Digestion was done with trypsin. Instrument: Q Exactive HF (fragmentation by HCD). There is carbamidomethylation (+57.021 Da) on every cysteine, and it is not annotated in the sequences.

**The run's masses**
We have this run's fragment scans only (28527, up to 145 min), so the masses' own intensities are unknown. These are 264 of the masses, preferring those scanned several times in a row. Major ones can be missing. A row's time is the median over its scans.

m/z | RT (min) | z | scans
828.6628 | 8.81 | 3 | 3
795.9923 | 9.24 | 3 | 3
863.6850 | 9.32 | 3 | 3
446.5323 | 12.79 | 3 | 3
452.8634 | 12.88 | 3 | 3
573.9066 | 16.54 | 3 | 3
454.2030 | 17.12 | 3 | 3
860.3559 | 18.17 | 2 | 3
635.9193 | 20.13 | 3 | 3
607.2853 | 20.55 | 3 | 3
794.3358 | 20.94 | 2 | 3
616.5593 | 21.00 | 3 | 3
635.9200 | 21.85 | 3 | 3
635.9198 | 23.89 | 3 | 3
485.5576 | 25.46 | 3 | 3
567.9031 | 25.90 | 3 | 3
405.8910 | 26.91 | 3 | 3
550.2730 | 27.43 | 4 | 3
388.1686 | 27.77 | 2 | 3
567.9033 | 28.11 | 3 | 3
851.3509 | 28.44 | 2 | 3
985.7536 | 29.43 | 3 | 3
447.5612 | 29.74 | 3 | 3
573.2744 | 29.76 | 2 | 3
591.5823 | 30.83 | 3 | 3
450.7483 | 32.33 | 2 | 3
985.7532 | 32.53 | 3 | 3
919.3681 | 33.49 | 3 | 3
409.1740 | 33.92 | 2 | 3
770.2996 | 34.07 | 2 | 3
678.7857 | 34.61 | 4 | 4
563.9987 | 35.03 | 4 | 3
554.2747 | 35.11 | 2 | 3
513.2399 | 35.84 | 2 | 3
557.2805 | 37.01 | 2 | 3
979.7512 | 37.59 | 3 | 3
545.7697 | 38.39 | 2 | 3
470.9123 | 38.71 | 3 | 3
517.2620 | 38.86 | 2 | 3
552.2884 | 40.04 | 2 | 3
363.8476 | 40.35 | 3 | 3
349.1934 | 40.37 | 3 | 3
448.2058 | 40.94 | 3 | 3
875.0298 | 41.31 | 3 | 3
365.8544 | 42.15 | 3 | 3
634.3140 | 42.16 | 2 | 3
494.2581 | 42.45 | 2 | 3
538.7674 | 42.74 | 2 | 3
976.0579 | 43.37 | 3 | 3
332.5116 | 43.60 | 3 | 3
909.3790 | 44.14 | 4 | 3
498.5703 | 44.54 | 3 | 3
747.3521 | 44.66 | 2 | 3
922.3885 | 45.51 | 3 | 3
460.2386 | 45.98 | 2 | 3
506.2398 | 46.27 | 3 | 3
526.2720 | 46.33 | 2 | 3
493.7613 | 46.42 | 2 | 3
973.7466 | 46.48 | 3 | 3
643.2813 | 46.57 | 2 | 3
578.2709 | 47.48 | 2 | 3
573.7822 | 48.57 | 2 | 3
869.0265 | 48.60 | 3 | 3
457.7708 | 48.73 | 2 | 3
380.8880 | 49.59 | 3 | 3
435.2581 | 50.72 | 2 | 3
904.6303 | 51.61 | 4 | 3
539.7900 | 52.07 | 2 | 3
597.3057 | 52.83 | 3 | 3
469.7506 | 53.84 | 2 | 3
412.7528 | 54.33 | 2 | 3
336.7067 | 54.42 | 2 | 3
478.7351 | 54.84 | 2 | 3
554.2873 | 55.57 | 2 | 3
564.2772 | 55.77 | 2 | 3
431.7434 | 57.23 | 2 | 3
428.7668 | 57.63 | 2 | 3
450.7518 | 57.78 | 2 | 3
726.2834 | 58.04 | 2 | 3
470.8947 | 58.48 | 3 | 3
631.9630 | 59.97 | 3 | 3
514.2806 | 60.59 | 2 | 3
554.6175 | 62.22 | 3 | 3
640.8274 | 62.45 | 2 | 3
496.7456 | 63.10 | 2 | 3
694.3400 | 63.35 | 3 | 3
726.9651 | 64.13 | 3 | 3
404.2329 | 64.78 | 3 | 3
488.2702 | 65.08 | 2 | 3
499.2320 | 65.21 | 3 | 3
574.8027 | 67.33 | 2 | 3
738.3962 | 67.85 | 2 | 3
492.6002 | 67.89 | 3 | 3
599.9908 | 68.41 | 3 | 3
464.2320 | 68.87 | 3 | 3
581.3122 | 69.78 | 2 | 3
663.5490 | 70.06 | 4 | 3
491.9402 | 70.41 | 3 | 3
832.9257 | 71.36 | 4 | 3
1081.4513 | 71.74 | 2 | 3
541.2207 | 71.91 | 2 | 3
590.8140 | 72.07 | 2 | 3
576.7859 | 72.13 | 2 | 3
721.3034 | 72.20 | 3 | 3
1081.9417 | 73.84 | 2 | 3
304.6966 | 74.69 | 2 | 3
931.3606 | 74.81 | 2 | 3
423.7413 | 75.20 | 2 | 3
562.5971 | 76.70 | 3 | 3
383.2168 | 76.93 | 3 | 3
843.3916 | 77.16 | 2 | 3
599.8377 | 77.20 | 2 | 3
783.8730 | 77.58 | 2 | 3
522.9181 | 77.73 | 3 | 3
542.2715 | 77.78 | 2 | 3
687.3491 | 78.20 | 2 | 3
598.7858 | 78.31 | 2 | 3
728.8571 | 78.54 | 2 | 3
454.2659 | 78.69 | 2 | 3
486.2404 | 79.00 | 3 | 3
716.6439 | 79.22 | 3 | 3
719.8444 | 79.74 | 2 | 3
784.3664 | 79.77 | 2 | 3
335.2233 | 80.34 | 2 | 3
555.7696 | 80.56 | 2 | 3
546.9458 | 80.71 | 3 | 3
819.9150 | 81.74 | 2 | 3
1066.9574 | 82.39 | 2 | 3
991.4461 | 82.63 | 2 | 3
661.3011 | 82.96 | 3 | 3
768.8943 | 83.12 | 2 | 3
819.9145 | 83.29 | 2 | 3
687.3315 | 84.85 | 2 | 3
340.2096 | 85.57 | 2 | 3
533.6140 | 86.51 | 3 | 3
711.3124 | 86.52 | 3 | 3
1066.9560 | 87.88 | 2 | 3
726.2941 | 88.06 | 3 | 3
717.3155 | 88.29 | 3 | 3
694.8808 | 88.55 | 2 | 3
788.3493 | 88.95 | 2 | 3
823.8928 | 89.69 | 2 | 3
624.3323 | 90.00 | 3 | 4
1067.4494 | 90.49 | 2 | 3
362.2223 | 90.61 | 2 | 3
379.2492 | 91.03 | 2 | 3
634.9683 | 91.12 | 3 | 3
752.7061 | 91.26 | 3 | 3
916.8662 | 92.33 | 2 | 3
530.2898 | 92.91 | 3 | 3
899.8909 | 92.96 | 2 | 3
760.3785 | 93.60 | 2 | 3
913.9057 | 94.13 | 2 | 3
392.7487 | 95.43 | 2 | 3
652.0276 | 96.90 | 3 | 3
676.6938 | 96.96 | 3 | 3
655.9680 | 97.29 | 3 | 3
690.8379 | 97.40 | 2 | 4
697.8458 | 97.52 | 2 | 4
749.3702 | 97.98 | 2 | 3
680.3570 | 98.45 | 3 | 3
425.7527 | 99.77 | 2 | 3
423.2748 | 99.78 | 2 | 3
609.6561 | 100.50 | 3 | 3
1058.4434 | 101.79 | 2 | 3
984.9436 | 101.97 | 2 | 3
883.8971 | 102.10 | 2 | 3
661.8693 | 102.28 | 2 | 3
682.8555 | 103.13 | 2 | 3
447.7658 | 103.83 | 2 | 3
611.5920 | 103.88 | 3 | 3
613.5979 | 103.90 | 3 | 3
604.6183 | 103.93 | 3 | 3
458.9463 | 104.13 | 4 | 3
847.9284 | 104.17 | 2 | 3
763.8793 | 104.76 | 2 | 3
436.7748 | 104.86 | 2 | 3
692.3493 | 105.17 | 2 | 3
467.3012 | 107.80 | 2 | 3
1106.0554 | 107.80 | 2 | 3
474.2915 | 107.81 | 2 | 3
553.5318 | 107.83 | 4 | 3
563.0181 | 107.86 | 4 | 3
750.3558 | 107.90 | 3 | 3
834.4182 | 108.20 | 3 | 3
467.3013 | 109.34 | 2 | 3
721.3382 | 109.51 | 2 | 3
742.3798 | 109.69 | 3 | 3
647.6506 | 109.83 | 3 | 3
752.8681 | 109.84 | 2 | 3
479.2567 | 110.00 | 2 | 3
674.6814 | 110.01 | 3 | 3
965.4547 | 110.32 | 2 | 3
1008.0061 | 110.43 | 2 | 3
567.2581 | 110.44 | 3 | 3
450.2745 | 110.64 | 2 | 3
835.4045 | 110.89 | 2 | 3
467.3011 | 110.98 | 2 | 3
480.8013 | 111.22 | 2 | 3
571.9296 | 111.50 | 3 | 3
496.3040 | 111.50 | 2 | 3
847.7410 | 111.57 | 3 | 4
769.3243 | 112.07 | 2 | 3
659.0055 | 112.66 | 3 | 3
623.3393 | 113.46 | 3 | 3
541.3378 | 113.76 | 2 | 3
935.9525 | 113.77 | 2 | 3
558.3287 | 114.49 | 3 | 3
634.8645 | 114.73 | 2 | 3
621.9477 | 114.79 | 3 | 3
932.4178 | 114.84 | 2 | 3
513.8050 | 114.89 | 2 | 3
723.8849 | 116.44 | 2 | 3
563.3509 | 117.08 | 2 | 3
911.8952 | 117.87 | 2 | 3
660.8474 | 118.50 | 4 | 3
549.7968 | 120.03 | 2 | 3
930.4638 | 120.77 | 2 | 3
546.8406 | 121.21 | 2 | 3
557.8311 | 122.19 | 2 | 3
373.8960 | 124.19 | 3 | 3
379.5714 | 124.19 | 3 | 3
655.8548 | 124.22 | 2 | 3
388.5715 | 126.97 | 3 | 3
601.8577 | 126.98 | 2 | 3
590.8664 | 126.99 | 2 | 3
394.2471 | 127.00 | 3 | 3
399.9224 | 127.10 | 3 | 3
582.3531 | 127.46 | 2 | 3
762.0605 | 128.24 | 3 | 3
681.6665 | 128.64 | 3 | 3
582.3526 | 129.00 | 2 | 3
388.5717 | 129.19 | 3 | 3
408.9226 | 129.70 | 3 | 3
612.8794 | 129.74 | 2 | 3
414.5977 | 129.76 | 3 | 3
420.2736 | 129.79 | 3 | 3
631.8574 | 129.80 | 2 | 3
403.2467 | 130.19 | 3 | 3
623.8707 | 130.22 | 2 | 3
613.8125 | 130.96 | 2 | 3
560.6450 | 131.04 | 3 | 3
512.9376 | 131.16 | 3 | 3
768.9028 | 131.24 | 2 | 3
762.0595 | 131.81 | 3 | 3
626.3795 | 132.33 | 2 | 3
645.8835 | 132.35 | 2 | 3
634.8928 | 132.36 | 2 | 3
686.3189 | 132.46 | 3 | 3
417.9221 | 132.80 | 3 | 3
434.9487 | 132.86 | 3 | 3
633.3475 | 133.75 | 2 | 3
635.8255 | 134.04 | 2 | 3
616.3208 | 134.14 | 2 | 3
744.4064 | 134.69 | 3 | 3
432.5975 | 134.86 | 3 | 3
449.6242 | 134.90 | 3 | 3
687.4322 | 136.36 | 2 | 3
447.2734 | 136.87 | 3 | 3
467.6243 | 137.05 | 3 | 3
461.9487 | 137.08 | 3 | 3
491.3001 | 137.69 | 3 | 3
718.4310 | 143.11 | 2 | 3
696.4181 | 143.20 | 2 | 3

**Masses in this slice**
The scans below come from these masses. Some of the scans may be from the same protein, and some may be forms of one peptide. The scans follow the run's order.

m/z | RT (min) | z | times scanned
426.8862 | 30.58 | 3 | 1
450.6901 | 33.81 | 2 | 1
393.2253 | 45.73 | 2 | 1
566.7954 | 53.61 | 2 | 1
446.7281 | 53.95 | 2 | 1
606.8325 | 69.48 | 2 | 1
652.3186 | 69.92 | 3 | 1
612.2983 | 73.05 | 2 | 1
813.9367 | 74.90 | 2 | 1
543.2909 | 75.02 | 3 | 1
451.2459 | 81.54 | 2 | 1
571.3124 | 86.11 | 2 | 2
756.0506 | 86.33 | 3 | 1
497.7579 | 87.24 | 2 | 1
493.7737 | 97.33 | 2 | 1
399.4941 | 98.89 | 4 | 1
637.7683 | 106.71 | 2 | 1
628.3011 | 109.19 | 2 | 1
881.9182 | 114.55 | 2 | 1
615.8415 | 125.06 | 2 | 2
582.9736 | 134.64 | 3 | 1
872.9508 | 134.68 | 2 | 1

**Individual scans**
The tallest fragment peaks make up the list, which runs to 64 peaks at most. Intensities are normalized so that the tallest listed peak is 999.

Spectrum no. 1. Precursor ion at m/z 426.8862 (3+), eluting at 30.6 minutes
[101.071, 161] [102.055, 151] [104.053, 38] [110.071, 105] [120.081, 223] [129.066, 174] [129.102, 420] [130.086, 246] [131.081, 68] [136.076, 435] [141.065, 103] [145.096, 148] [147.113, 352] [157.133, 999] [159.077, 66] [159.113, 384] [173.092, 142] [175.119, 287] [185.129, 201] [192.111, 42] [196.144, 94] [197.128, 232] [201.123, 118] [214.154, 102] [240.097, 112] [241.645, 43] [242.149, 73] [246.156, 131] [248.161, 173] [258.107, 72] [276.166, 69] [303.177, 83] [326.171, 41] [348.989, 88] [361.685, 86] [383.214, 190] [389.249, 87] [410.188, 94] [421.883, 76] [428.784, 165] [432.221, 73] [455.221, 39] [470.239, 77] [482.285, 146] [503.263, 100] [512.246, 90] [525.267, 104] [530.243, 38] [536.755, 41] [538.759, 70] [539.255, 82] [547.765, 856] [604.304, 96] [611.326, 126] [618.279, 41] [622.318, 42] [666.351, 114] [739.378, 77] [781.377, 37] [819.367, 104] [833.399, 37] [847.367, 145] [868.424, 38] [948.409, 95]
Peak annotations: 147.113 y1, 248.161 y2, 455.221 y8(2+), 512.246 y9(2+), 547.765 y10(2+), 604.304 y11(2+), 185.129 b2, 129.102 y1-18, 130.086 y1-17, 538.759 y10-18(2+), 539.255 y10-17(2+), 157.133 a2, 102.055 imm(E), 120.081 imm(F)
ID: AIANGRDEGFTK
Posterior probability: 0.99

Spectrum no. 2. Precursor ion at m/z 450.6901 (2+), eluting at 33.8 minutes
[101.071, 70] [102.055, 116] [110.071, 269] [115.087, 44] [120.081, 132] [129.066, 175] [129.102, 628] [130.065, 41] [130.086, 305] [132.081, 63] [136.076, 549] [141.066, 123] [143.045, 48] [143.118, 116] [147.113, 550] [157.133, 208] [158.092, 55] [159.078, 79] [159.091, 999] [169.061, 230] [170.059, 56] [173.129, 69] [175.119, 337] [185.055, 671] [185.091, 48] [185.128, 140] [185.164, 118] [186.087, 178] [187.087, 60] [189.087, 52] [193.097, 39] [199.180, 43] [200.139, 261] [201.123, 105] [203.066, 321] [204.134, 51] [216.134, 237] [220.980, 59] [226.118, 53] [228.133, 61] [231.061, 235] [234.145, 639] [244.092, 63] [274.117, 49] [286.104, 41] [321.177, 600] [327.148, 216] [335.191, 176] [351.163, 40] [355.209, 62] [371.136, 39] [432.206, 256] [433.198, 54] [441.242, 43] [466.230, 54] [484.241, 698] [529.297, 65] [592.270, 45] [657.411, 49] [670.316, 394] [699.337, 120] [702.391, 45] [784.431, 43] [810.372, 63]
Peak annotations: 147.113 y1, 234.145 y2, 321.177 y3, 484.241 y4, 670.316 y5, 231.061 b2, 129.102 y1-18, 130.086 y1-17, 216.134 y2-18, 466.230 y4-18, 327.148 y5-17(2+), 203.066 a2, 136.076 imm(Y), 159.091 imm(W)
ID: DDWYSSK
Posterior probability: 0.98

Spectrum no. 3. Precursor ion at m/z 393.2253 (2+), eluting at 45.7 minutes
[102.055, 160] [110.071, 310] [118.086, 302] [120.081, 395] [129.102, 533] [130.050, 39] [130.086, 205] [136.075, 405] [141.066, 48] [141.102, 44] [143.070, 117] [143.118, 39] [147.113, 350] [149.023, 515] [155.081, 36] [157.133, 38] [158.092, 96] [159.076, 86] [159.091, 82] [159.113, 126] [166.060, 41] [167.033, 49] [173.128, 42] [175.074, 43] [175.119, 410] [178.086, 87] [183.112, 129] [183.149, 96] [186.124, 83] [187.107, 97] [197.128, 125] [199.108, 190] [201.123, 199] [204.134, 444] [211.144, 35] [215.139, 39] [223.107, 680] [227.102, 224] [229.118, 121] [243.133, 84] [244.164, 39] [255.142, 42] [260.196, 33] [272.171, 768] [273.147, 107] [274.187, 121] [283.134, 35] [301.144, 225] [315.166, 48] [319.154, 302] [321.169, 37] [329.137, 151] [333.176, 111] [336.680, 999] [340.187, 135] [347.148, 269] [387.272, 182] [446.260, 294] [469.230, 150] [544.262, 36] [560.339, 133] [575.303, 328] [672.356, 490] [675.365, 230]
Peak annotations: 147.113 y1, 204.134 y2, 333.176 y3, 446.260 y4, 575.303 y5, 672.356 y6, 336.680 y6(2+), 211.144 b2, 340.187 b3, 129.102 y1-18, 130.086 y1-17, 186.124 y2-18, 187.107 y2-17, 315.166 y3-18, 183.149 a2, 469.230 int(PELE), 102.055 imm(E)
ID: LPELEGK
Posterior probability: 0.99

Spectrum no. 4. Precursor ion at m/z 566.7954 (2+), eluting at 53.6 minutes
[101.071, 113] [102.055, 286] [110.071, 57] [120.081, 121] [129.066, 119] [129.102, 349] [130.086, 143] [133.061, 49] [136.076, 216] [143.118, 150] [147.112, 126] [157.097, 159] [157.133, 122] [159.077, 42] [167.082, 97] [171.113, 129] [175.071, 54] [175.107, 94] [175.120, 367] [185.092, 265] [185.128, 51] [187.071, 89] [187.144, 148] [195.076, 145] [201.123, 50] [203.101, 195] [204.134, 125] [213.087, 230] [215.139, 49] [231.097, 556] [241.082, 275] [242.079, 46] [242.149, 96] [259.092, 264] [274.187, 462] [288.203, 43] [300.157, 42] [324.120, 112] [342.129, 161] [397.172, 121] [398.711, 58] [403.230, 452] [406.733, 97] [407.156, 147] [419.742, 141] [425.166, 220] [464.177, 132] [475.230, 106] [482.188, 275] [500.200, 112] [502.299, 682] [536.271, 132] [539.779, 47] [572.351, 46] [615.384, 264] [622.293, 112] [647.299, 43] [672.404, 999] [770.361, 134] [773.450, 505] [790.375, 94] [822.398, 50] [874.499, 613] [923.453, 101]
Peak annotations: 175.120 y1, 274.187 y2, 403.230 y3, 502.299 y4, 615.384 y5, 672.404 y6, 773.450 y7, 874.499 y8, 259.092 b2, 241.082 b2-18, 342.129 b3-18, 500.200 b5-18, 102.055 a1, 231.097 a2, 143.118 int(GL-28), 159.077 int(TG), 171.113 int(GL), 175.107 int(TT-28), 185.092 int(TT-18), 203.101 int(TT)
ID: EETTGLVEVR
Posterior probability: 0.99

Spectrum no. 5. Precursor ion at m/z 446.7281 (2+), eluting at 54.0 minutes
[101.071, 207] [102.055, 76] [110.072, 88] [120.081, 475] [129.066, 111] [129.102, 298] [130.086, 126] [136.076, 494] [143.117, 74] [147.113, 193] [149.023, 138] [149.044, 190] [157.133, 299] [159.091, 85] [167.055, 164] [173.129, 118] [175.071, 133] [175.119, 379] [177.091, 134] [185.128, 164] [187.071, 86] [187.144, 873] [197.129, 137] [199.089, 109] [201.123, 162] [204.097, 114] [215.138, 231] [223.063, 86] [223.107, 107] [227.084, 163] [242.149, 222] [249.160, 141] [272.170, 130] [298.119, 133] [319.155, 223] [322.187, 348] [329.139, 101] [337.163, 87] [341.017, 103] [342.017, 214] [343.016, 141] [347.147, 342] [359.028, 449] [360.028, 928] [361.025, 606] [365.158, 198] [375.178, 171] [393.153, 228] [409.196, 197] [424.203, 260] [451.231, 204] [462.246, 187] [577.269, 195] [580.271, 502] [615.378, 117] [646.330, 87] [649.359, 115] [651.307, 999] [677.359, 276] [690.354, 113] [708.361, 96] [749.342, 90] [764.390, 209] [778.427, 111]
Peak annotations: 175.119 y1, 322.187 y2, 451.231 y3, 580.271 y4, 651.307 y5, 764.390 y6, 129.066 b2, 242.149 b3, 101.071 a2, 102.055 imm(E), 120.081 imm(F)
ID: GALAEEFR
Posterior probability: 0.90

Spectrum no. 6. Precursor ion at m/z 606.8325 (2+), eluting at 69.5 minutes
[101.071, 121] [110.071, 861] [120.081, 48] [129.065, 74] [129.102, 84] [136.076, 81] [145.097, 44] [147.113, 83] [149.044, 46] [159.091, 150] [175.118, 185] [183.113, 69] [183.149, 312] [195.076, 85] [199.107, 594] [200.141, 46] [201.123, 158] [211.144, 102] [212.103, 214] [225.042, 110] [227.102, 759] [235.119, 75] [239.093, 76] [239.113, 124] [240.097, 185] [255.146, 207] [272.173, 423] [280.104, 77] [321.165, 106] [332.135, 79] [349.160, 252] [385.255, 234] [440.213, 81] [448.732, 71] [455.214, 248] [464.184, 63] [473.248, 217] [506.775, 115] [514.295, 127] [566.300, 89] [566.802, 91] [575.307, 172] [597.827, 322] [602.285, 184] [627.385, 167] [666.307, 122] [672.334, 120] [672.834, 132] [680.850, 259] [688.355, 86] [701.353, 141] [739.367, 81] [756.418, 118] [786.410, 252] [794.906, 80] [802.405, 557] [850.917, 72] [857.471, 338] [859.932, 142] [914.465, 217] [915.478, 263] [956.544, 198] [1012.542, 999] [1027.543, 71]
Peak annotations: 175.118 y1, 385.255 y3, 514.295 y4, 627.385 y5, 756.418 y6, 857.471 y7, 956.544 y8, 239.113 b2-18, 240.097 b2-17, 440.213 b4-17, 101.071 a1, 597.827 prec-18(2+)
ID: QQVTELEPLR
Posterior probability: 0.95

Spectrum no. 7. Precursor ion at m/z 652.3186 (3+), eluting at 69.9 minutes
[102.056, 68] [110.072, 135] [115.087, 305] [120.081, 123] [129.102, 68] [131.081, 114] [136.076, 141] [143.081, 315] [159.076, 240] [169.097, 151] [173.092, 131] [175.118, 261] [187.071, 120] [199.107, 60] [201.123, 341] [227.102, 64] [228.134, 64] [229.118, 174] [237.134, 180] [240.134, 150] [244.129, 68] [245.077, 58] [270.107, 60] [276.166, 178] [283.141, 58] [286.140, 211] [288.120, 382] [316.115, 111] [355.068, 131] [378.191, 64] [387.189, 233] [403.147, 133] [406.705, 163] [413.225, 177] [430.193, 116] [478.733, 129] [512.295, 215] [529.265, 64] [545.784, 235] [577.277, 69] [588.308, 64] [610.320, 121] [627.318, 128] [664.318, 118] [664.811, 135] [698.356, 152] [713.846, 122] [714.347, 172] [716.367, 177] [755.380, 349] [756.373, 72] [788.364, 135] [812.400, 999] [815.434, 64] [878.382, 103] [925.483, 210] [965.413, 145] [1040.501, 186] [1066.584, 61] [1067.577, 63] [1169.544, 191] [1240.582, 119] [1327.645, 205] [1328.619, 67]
Peak annotations: 175.118 y1, 276.166 y2, 413.225 y3, 512.295 y4, 627.318 y5, 698.356 y6, 755.380 y7, 378.191 y7(2+), 812.400 y8, 406.705 y8(2+), 925.483 y9, 1040.501 y10, 1169.544 y11, 1240.582 y12, 1327.645 y13, 664.318 y13(2+), 713.846 y14(2+), 143.081 b2, 244.129 b3, 430.193 b5, 529.265 b6, 1328.619 b15, 283.141 b4-18, 610.320 b7-18, 115.087 a2, 131.081 int(TG-28), 159.076 int(TG), 173.092 int(AT), 187.071 int(GE), 201.123 int(EV-28), 228.134 int(LGG), 229.118 int(EV), 237.134 int(VH), 245.077 int(ED), 270.107 int(TGE-18), 286.140 int(GEV), 288.120 int(TGE), 316.115 int(AED), 387.189 int(TGEV), 403.147 int(SAED), 102.056 imm(E), 110.072 imm(H), 714.347 y14(2+) isotope
ID: AATGEVVSAEDLGGADVHTR
Posterior probability: 0.99

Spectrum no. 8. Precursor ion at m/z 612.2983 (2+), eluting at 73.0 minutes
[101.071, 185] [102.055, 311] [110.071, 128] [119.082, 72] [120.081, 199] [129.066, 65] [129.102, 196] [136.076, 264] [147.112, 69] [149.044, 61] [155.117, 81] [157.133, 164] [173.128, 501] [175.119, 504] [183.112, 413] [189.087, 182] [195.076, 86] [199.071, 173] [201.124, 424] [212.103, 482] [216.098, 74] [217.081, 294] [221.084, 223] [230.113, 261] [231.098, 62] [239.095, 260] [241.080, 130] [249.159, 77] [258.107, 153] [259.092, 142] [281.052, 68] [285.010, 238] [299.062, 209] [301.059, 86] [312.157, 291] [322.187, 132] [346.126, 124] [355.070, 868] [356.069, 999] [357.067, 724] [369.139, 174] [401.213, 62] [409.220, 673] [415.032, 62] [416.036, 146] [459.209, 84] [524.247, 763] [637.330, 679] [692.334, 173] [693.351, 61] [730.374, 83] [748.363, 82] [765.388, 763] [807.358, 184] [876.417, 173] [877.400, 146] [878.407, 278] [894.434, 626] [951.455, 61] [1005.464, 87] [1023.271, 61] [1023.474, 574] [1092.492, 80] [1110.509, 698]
Peak annotations: none
ID: not identified

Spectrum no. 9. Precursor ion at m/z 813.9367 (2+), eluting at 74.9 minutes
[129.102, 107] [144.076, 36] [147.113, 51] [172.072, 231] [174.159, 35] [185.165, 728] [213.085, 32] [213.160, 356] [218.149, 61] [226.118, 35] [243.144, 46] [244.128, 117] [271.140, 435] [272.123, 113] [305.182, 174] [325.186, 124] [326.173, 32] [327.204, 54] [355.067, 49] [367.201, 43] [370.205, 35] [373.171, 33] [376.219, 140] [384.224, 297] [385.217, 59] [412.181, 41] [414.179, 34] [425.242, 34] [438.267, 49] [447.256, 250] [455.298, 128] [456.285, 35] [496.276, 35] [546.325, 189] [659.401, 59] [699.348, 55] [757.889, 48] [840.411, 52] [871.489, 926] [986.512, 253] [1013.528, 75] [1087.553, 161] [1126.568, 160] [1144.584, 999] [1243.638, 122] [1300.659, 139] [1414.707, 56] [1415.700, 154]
Peak annotations: 147.113 y1, 218.149 y2, 305.182 y3, 376.219 y4, 447.256 y5, 546.325 y6, 659.401 y7, 871.489 y9, 986.512 y10, 1087.553 y11, 1144.584 y12, 1243.638 y13, 1300.659 y14, 1414.707 y15, 213.160 b2, 327.204 b3, 384.224 b4, 129.102 y1-18, 1126.568 y12-18, 699.348 y15-17(2+), 367.201 b4-17, 185.165 a2, 144.076 int(NG-28), 172.072 int(NG), 213.085 int(DP), 271.140 int(VNG), 326.173 int(PDI), 370.205 int(VNGV), 373.171 int(VGTD), 425.242 int(PDIV), 496.276 int(PDIVA)
ID: IVNGVGTDPDIVAASAK
Posterior probability: 0.99

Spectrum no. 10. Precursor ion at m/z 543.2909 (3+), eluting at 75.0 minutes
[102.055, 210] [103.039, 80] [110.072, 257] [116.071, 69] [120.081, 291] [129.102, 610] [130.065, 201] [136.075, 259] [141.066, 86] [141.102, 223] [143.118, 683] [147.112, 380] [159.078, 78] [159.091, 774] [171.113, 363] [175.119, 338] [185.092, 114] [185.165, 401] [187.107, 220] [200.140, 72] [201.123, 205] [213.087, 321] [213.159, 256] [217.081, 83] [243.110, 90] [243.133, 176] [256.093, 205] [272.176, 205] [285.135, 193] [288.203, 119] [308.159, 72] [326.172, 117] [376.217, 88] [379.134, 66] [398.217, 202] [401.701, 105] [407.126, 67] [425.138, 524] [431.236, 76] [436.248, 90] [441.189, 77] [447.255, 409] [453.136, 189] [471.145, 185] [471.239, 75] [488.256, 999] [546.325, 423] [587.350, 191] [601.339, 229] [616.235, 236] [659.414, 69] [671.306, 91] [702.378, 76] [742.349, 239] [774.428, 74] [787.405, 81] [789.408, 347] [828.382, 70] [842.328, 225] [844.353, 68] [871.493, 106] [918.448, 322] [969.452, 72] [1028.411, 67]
Compared with scan 9, this peptide measures about 0.99 Da heavier. Shared peaks include that scan's b2, y1, y4, y5, y6, y7 and y9.
Peak annotations: 147.112 y1, 376.217 y4, 447.255 y5, 546.325 y6, 659.414 y7, 774.428 y8, 871.493 y9, 436.248 y9(2+), 213.159 b2, 969.452 b10, 129.102 y1-18, 200.140 y2-18, 201.123 y2-17, 185.165 a2
ID: IVN[+0.9840]GVGTDPDIVAASAK
Posterior probability: 0.90

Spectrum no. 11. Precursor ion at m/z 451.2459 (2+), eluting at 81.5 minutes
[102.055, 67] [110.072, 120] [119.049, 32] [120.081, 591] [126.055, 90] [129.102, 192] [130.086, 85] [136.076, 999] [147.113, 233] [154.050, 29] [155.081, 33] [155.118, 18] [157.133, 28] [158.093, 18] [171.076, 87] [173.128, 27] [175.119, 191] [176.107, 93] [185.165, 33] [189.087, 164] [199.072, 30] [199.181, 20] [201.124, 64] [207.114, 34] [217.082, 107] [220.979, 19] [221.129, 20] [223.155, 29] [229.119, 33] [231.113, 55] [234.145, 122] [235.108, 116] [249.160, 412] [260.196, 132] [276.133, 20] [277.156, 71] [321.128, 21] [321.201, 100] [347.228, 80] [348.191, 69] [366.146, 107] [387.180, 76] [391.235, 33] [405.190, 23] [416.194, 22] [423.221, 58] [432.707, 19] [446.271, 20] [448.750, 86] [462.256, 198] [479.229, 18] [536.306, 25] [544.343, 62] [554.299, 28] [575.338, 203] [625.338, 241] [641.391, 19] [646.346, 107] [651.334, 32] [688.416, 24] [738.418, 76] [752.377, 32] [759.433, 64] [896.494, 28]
Peak annotations: 147.113 y1, 260.196 y2, 391.235 y3, 554.299 y4, 625.338 y5, 738.418 y6, 277.156 b2, 348.191 b3, 129.102 y1-18, 130.086 y1-17, 249.160 a2, 366.146 int(AYM), 479.229 int(LAYM), 136.076 imm(Y)
ID: YLAYMLK
Posterior probability: 0.99

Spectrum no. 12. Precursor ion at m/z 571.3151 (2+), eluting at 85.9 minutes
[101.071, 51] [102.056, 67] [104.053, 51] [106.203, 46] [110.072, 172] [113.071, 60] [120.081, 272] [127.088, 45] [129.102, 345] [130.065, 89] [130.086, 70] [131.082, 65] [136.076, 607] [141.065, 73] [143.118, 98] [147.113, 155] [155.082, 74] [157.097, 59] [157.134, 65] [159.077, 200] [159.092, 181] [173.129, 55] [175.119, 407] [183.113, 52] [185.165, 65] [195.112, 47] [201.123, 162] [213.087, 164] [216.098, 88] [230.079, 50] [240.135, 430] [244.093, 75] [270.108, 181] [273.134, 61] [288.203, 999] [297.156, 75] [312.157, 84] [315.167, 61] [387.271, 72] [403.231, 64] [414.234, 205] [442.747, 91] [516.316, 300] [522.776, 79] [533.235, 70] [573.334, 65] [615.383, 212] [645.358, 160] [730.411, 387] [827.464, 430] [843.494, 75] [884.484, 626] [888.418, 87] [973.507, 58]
Peak annotations: 175.119 y1, 288.203 y2, 403.231 y3, 516.316 y4, 615.383 y5, 730.411 y6, 827.464 y7, 414.234 y7(2+), 884.484 y8, 442.747 y8(2+), 159.077 b2, 315.167 b4, 141.065 b2-18, 240.135 b3-18, 297.156 b4-18, 131.082 a2, 127.088 int(GP-28), 129.102 int(VG-28), 155.082 int(GP), 157.097 int(VG), 173.129 int(TV-28), 183.113 int(TV-18), 201.123 int(TV), 213.087 int(PD), 270.108 int(GPD), 312.157 int(PDV)
ID: GTVGPDVIDIR
Posterior probability: 0.99

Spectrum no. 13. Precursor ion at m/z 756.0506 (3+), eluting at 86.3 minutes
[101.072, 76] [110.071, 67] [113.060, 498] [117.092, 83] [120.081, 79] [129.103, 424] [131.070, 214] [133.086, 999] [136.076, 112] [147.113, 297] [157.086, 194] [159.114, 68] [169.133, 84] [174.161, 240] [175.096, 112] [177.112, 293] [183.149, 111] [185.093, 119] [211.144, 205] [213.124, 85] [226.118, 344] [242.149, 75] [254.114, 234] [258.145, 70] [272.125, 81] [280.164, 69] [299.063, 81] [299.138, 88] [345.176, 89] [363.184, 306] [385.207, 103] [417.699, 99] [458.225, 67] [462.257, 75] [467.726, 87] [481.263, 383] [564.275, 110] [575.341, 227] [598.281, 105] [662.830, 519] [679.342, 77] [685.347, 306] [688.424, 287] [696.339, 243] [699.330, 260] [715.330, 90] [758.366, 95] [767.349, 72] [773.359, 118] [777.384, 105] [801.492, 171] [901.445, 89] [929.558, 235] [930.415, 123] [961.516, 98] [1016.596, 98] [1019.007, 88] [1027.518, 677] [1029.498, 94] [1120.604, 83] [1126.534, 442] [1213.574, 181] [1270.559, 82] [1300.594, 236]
Peak annotations: 147.113 y1, 363.184 y3, 462.257 y4, 575.341 y5, 688.424 y6, 801.492 y7, 929.558 y9, 1016.596 y10, 345.176 b4, 129.103 y1-18, 258.145 y2-18, 226.118 b3-18, 101.072 imm(Q)
ID: GSVTAGNSSQTSDGSGALILVSEK as its M+1 isotope
Posterior probability: 0.85

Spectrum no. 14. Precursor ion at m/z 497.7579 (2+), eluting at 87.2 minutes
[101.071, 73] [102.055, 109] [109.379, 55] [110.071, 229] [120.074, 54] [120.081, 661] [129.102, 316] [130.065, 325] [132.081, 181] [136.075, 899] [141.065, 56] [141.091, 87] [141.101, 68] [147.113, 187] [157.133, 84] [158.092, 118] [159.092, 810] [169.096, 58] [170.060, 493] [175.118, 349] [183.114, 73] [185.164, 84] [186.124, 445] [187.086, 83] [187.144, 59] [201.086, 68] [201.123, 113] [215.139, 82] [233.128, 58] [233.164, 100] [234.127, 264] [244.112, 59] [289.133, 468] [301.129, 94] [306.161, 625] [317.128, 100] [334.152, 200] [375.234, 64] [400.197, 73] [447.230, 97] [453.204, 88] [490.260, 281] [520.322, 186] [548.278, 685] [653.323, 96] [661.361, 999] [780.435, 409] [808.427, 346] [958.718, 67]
Peak annotations: 175.118 y1, 661.361 y6, 808.427 y7, 334.152 b2, 447.230 b3, 548.278 b4, 158.092 y1-17, 306.161 a2, 187.144 int(LT-28), 215.139 int(LT), 120.081 imm(F), 159.092 imm(W)
ID: WFLTTGNR
Posterior probability: 0.99

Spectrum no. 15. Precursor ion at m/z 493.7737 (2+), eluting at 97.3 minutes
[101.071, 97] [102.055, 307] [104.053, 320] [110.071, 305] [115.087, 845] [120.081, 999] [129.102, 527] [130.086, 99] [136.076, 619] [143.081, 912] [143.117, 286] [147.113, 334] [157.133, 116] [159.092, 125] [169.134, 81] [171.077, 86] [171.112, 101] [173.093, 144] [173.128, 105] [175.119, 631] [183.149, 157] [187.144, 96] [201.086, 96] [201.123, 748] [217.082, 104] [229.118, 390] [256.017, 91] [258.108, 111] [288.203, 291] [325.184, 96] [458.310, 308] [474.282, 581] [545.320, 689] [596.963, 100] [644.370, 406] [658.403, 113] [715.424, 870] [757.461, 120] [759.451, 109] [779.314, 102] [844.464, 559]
Peak annotations: 175.119 y1, 288.203 y2, 474.282 y3, 545.320 y4, 658.403 y5, 715.424 y6, 844.464 y7, 143.081 b2, 115.087 a2, 143.117 int(GL-28), 171.112 int(GL), 173.093 int(AE-28), 201.086 int(AE), 258.108 int(AEG), 102.055 imm(E), 159.092 imm(W)
ID: AAEGLAWLR
Posterior probability: 0.99

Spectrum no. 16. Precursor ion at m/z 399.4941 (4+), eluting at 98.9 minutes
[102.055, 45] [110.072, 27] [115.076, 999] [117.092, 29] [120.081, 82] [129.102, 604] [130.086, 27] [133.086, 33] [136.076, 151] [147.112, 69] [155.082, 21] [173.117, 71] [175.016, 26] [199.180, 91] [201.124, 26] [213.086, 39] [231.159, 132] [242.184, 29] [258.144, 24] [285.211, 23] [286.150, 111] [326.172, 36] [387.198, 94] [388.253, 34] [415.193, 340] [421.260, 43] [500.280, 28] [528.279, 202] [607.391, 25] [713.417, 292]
Peak annotations: 147.112 y1, 388.253 y3, 713.417 y6, 421.260 y7(2+), 286.150 b2, 415.193 b3, 528.279 b4, 129.102 y1-18, 130.086 y1-17, 258.144 y2-17, 387.198 a3, 500.280 a4, 326.172 int(PDI), 102.055 imm(E)
ID: REELLIKPDILQK
Posterior probability: 0.99

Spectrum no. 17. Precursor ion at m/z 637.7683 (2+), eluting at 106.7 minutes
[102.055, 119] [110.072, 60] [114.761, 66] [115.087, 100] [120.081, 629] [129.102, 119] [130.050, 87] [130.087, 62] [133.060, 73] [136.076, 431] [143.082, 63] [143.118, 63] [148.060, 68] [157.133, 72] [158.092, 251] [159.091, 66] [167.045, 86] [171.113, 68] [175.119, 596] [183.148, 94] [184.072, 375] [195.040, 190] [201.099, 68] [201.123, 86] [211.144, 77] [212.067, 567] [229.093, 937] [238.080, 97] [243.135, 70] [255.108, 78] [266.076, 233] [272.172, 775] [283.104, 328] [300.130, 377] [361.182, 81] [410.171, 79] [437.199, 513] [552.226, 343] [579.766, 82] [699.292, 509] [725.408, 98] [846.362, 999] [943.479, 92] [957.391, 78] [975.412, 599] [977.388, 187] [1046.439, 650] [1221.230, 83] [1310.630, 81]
Peak annotations: 175.119 y1, 437.199 y3, 552.226 y4, 699.292 y5, 846.362 y6, 975.412 y7, 1046.439 y8, 229.093 b2, 300.130 b3, 158.092 y1-17, 957.391 y7-18, 212.067 b2-17, 283.104 b3-17, 201.099 a2, 410.171 int(FFD), 102.055 imm(E), 120.081 imm(F)
ID: NNAEFFDMMR
Posterior probability: 0.99

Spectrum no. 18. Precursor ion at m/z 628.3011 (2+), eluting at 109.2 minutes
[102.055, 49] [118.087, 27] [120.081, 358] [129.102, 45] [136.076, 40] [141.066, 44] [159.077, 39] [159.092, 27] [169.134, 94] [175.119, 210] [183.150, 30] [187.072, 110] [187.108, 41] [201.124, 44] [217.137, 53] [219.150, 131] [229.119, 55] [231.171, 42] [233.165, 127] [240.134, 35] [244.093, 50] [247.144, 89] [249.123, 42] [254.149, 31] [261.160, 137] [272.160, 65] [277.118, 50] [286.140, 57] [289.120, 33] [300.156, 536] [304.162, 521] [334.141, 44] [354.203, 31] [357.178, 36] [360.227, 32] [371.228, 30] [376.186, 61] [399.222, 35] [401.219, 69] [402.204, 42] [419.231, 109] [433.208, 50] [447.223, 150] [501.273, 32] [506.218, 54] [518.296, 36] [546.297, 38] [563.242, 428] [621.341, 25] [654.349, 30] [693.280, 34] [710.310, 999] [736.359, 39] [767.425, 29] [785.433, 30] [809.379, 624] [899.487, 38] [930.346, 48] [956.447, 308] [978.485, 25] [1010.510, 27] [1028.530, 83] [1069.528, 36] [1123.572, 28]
Peak annotations: 175.119 y1, 304.162 y2, 506.218 y4, 563.242 y5, 710.310 y6, 809.379 y7, 956.447 y8, 1069.528 y9, 187.072 b2, 300.156 b3, 447.223 b4, 546.297 b5, 693.280 y6-17, 159.077 a2, 272.160 a3, 419.231 a4, 518.296 a5, 201.124 int(DL-28), 219.150 int(FV-28), 229.119 int(DL), 233.165 int(LF-28), 247.144 int(FV), 261.160 int(LF), 360.227 int(LFV), 376.186 int(DLF), 102.055 imm(E), 120.081 imm(F)
ID: ADLFVFGSDER
Posterior probability: 0.99

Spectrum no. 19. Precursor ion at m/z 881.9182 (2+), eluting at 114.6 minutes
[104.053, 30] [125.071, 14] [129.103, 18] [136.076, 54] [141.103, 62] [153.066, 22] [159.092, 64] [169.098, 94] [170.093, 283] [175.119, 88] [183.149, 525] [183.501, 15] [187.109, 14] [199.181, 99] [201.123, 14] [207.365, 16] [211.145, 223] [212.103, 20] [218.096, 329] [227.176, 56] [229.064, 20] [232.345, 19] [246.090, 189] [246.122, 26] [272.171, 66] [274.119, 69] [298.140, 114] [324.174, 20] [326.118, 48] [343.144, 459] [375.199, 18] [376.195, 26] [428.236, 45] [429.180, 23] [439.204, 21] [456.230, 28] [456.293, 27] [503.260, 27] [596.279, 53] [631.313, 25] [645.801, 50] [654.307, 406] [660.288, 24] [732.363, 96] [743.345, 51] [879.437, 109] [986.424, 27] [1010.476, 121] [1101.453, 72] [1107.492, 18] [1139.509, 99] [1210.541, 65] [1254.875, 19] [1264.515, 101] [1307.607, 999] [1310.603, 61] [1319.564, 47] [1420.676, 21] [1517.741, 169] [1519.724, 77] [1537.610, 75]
Peak annotations: none
ID: no confident match

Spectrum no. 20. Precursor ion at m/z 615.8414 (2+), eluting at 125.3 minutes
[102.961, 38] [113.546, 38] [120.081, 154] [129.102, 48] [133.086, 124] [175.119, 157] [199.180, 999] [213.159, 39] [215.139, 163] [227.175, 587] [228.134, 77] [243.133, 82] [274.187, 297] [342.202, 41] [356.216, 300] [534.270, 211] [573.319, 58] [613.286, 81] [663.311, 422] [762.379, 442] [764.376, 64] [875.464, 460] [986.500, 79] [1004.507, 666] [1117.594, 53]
Peak annotations: 175.119 y1, 274.187 y2, 534.270 y4, 663.311 y5, 762.379 y6, 875.464 y7, 1004.507 y8, 1117.594 y9, 227.175 b2, 356.216 b3, 986.500 y8-18, 199.180 a2, 213.159 int(LV), 215.139 int(LE-28), 243.133 int(LE), 342.202 int(ELV)
ID: LLELVEMEVR
Posterior probability: 0.99

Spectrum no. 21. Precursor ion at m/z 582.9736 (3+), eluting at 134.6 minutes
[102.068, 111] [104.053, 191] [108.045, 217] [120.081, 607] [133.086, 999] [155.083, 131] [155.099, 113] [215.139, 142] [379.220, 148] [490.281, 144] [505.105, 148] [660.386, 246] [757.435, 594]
Peak annotations: 490.281 y4, 660.386 y6, 757.435 y7, 379.220 y7(2+), 215.139 a2, 104.053 imm(M)
ID: EIAIAETEMPGLMAIR as its M+2 isotope
Posterior probability: 0.60

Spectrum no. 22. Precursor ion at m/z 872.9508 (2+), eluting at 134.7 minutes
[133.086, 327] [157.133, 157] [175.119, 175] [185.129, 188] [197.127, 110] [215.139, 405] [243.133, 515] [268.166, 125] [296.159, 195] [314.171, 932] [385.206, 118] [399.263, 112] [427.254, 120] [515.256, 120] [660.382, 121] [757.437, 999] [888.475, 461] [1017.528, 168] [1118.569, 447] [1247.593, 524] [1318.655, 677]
Peak annotations: 175.119 y1, 660.382 y6, 757.437 y7, 888.475 y8, 1017.528 y9, 1118.569 y10, 1247.593 y11, 1318.655 y12, 243.133 b2, 314.171 b3, 427.254 b4, 296.159 b3-18, 215.139 a2, 399.263 a4, 157.133 int(IA-28), 185.129 int(IA), 268.166 int(PGL), 385.206 int(AIAE)
ID: EIAIAETEMPGLMAIR
Posterior probability: 0.99

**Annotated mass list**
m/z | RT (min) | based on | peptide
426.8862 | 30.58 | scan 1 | AIANGRDEGFTK
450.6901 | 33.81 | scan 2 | DDWYSSK
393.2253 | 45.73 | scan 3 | LPELEGK
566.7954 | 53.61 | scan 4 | EETTGLVEVR
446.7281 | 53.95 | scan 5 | GALAEEFR
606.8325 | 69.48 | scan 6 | QQVTELEPLR
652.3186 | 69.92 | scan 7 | AATGEVVSAEDLGGADVHTR
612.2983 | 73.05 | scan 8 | unassigned
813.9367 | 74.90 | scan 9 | IVNGVGTDPDIVAASAK
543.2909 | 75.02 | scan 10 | IVN[+0.9840]GVGTDPDIVAASAK
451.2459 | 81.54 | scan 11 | YLAYMLK
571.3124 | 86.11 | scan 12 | GTVGPDVIDIR
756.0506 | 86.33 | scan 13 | GSVTAGNSSQTSDGSGALILVSEK as its M+1 isotope
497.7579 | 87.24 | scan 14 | WFLTTGNR
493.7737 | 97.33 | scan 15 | AAEGLAWLR
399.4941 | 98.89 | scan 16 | REELLIKPDILQK
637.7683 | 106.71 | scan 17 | NNAEFFDMMR
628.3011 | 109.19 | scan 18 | ADLFVFGSDER
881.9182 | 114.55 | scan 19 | unassigned
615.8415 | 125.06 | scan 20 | LLELVEMEVR
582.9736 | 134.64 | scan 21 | EIAIAETEMPGLMAIR as its M+2 isotope (uncertain)
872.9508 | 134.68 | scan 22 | EIAIAETEMPGLMAIR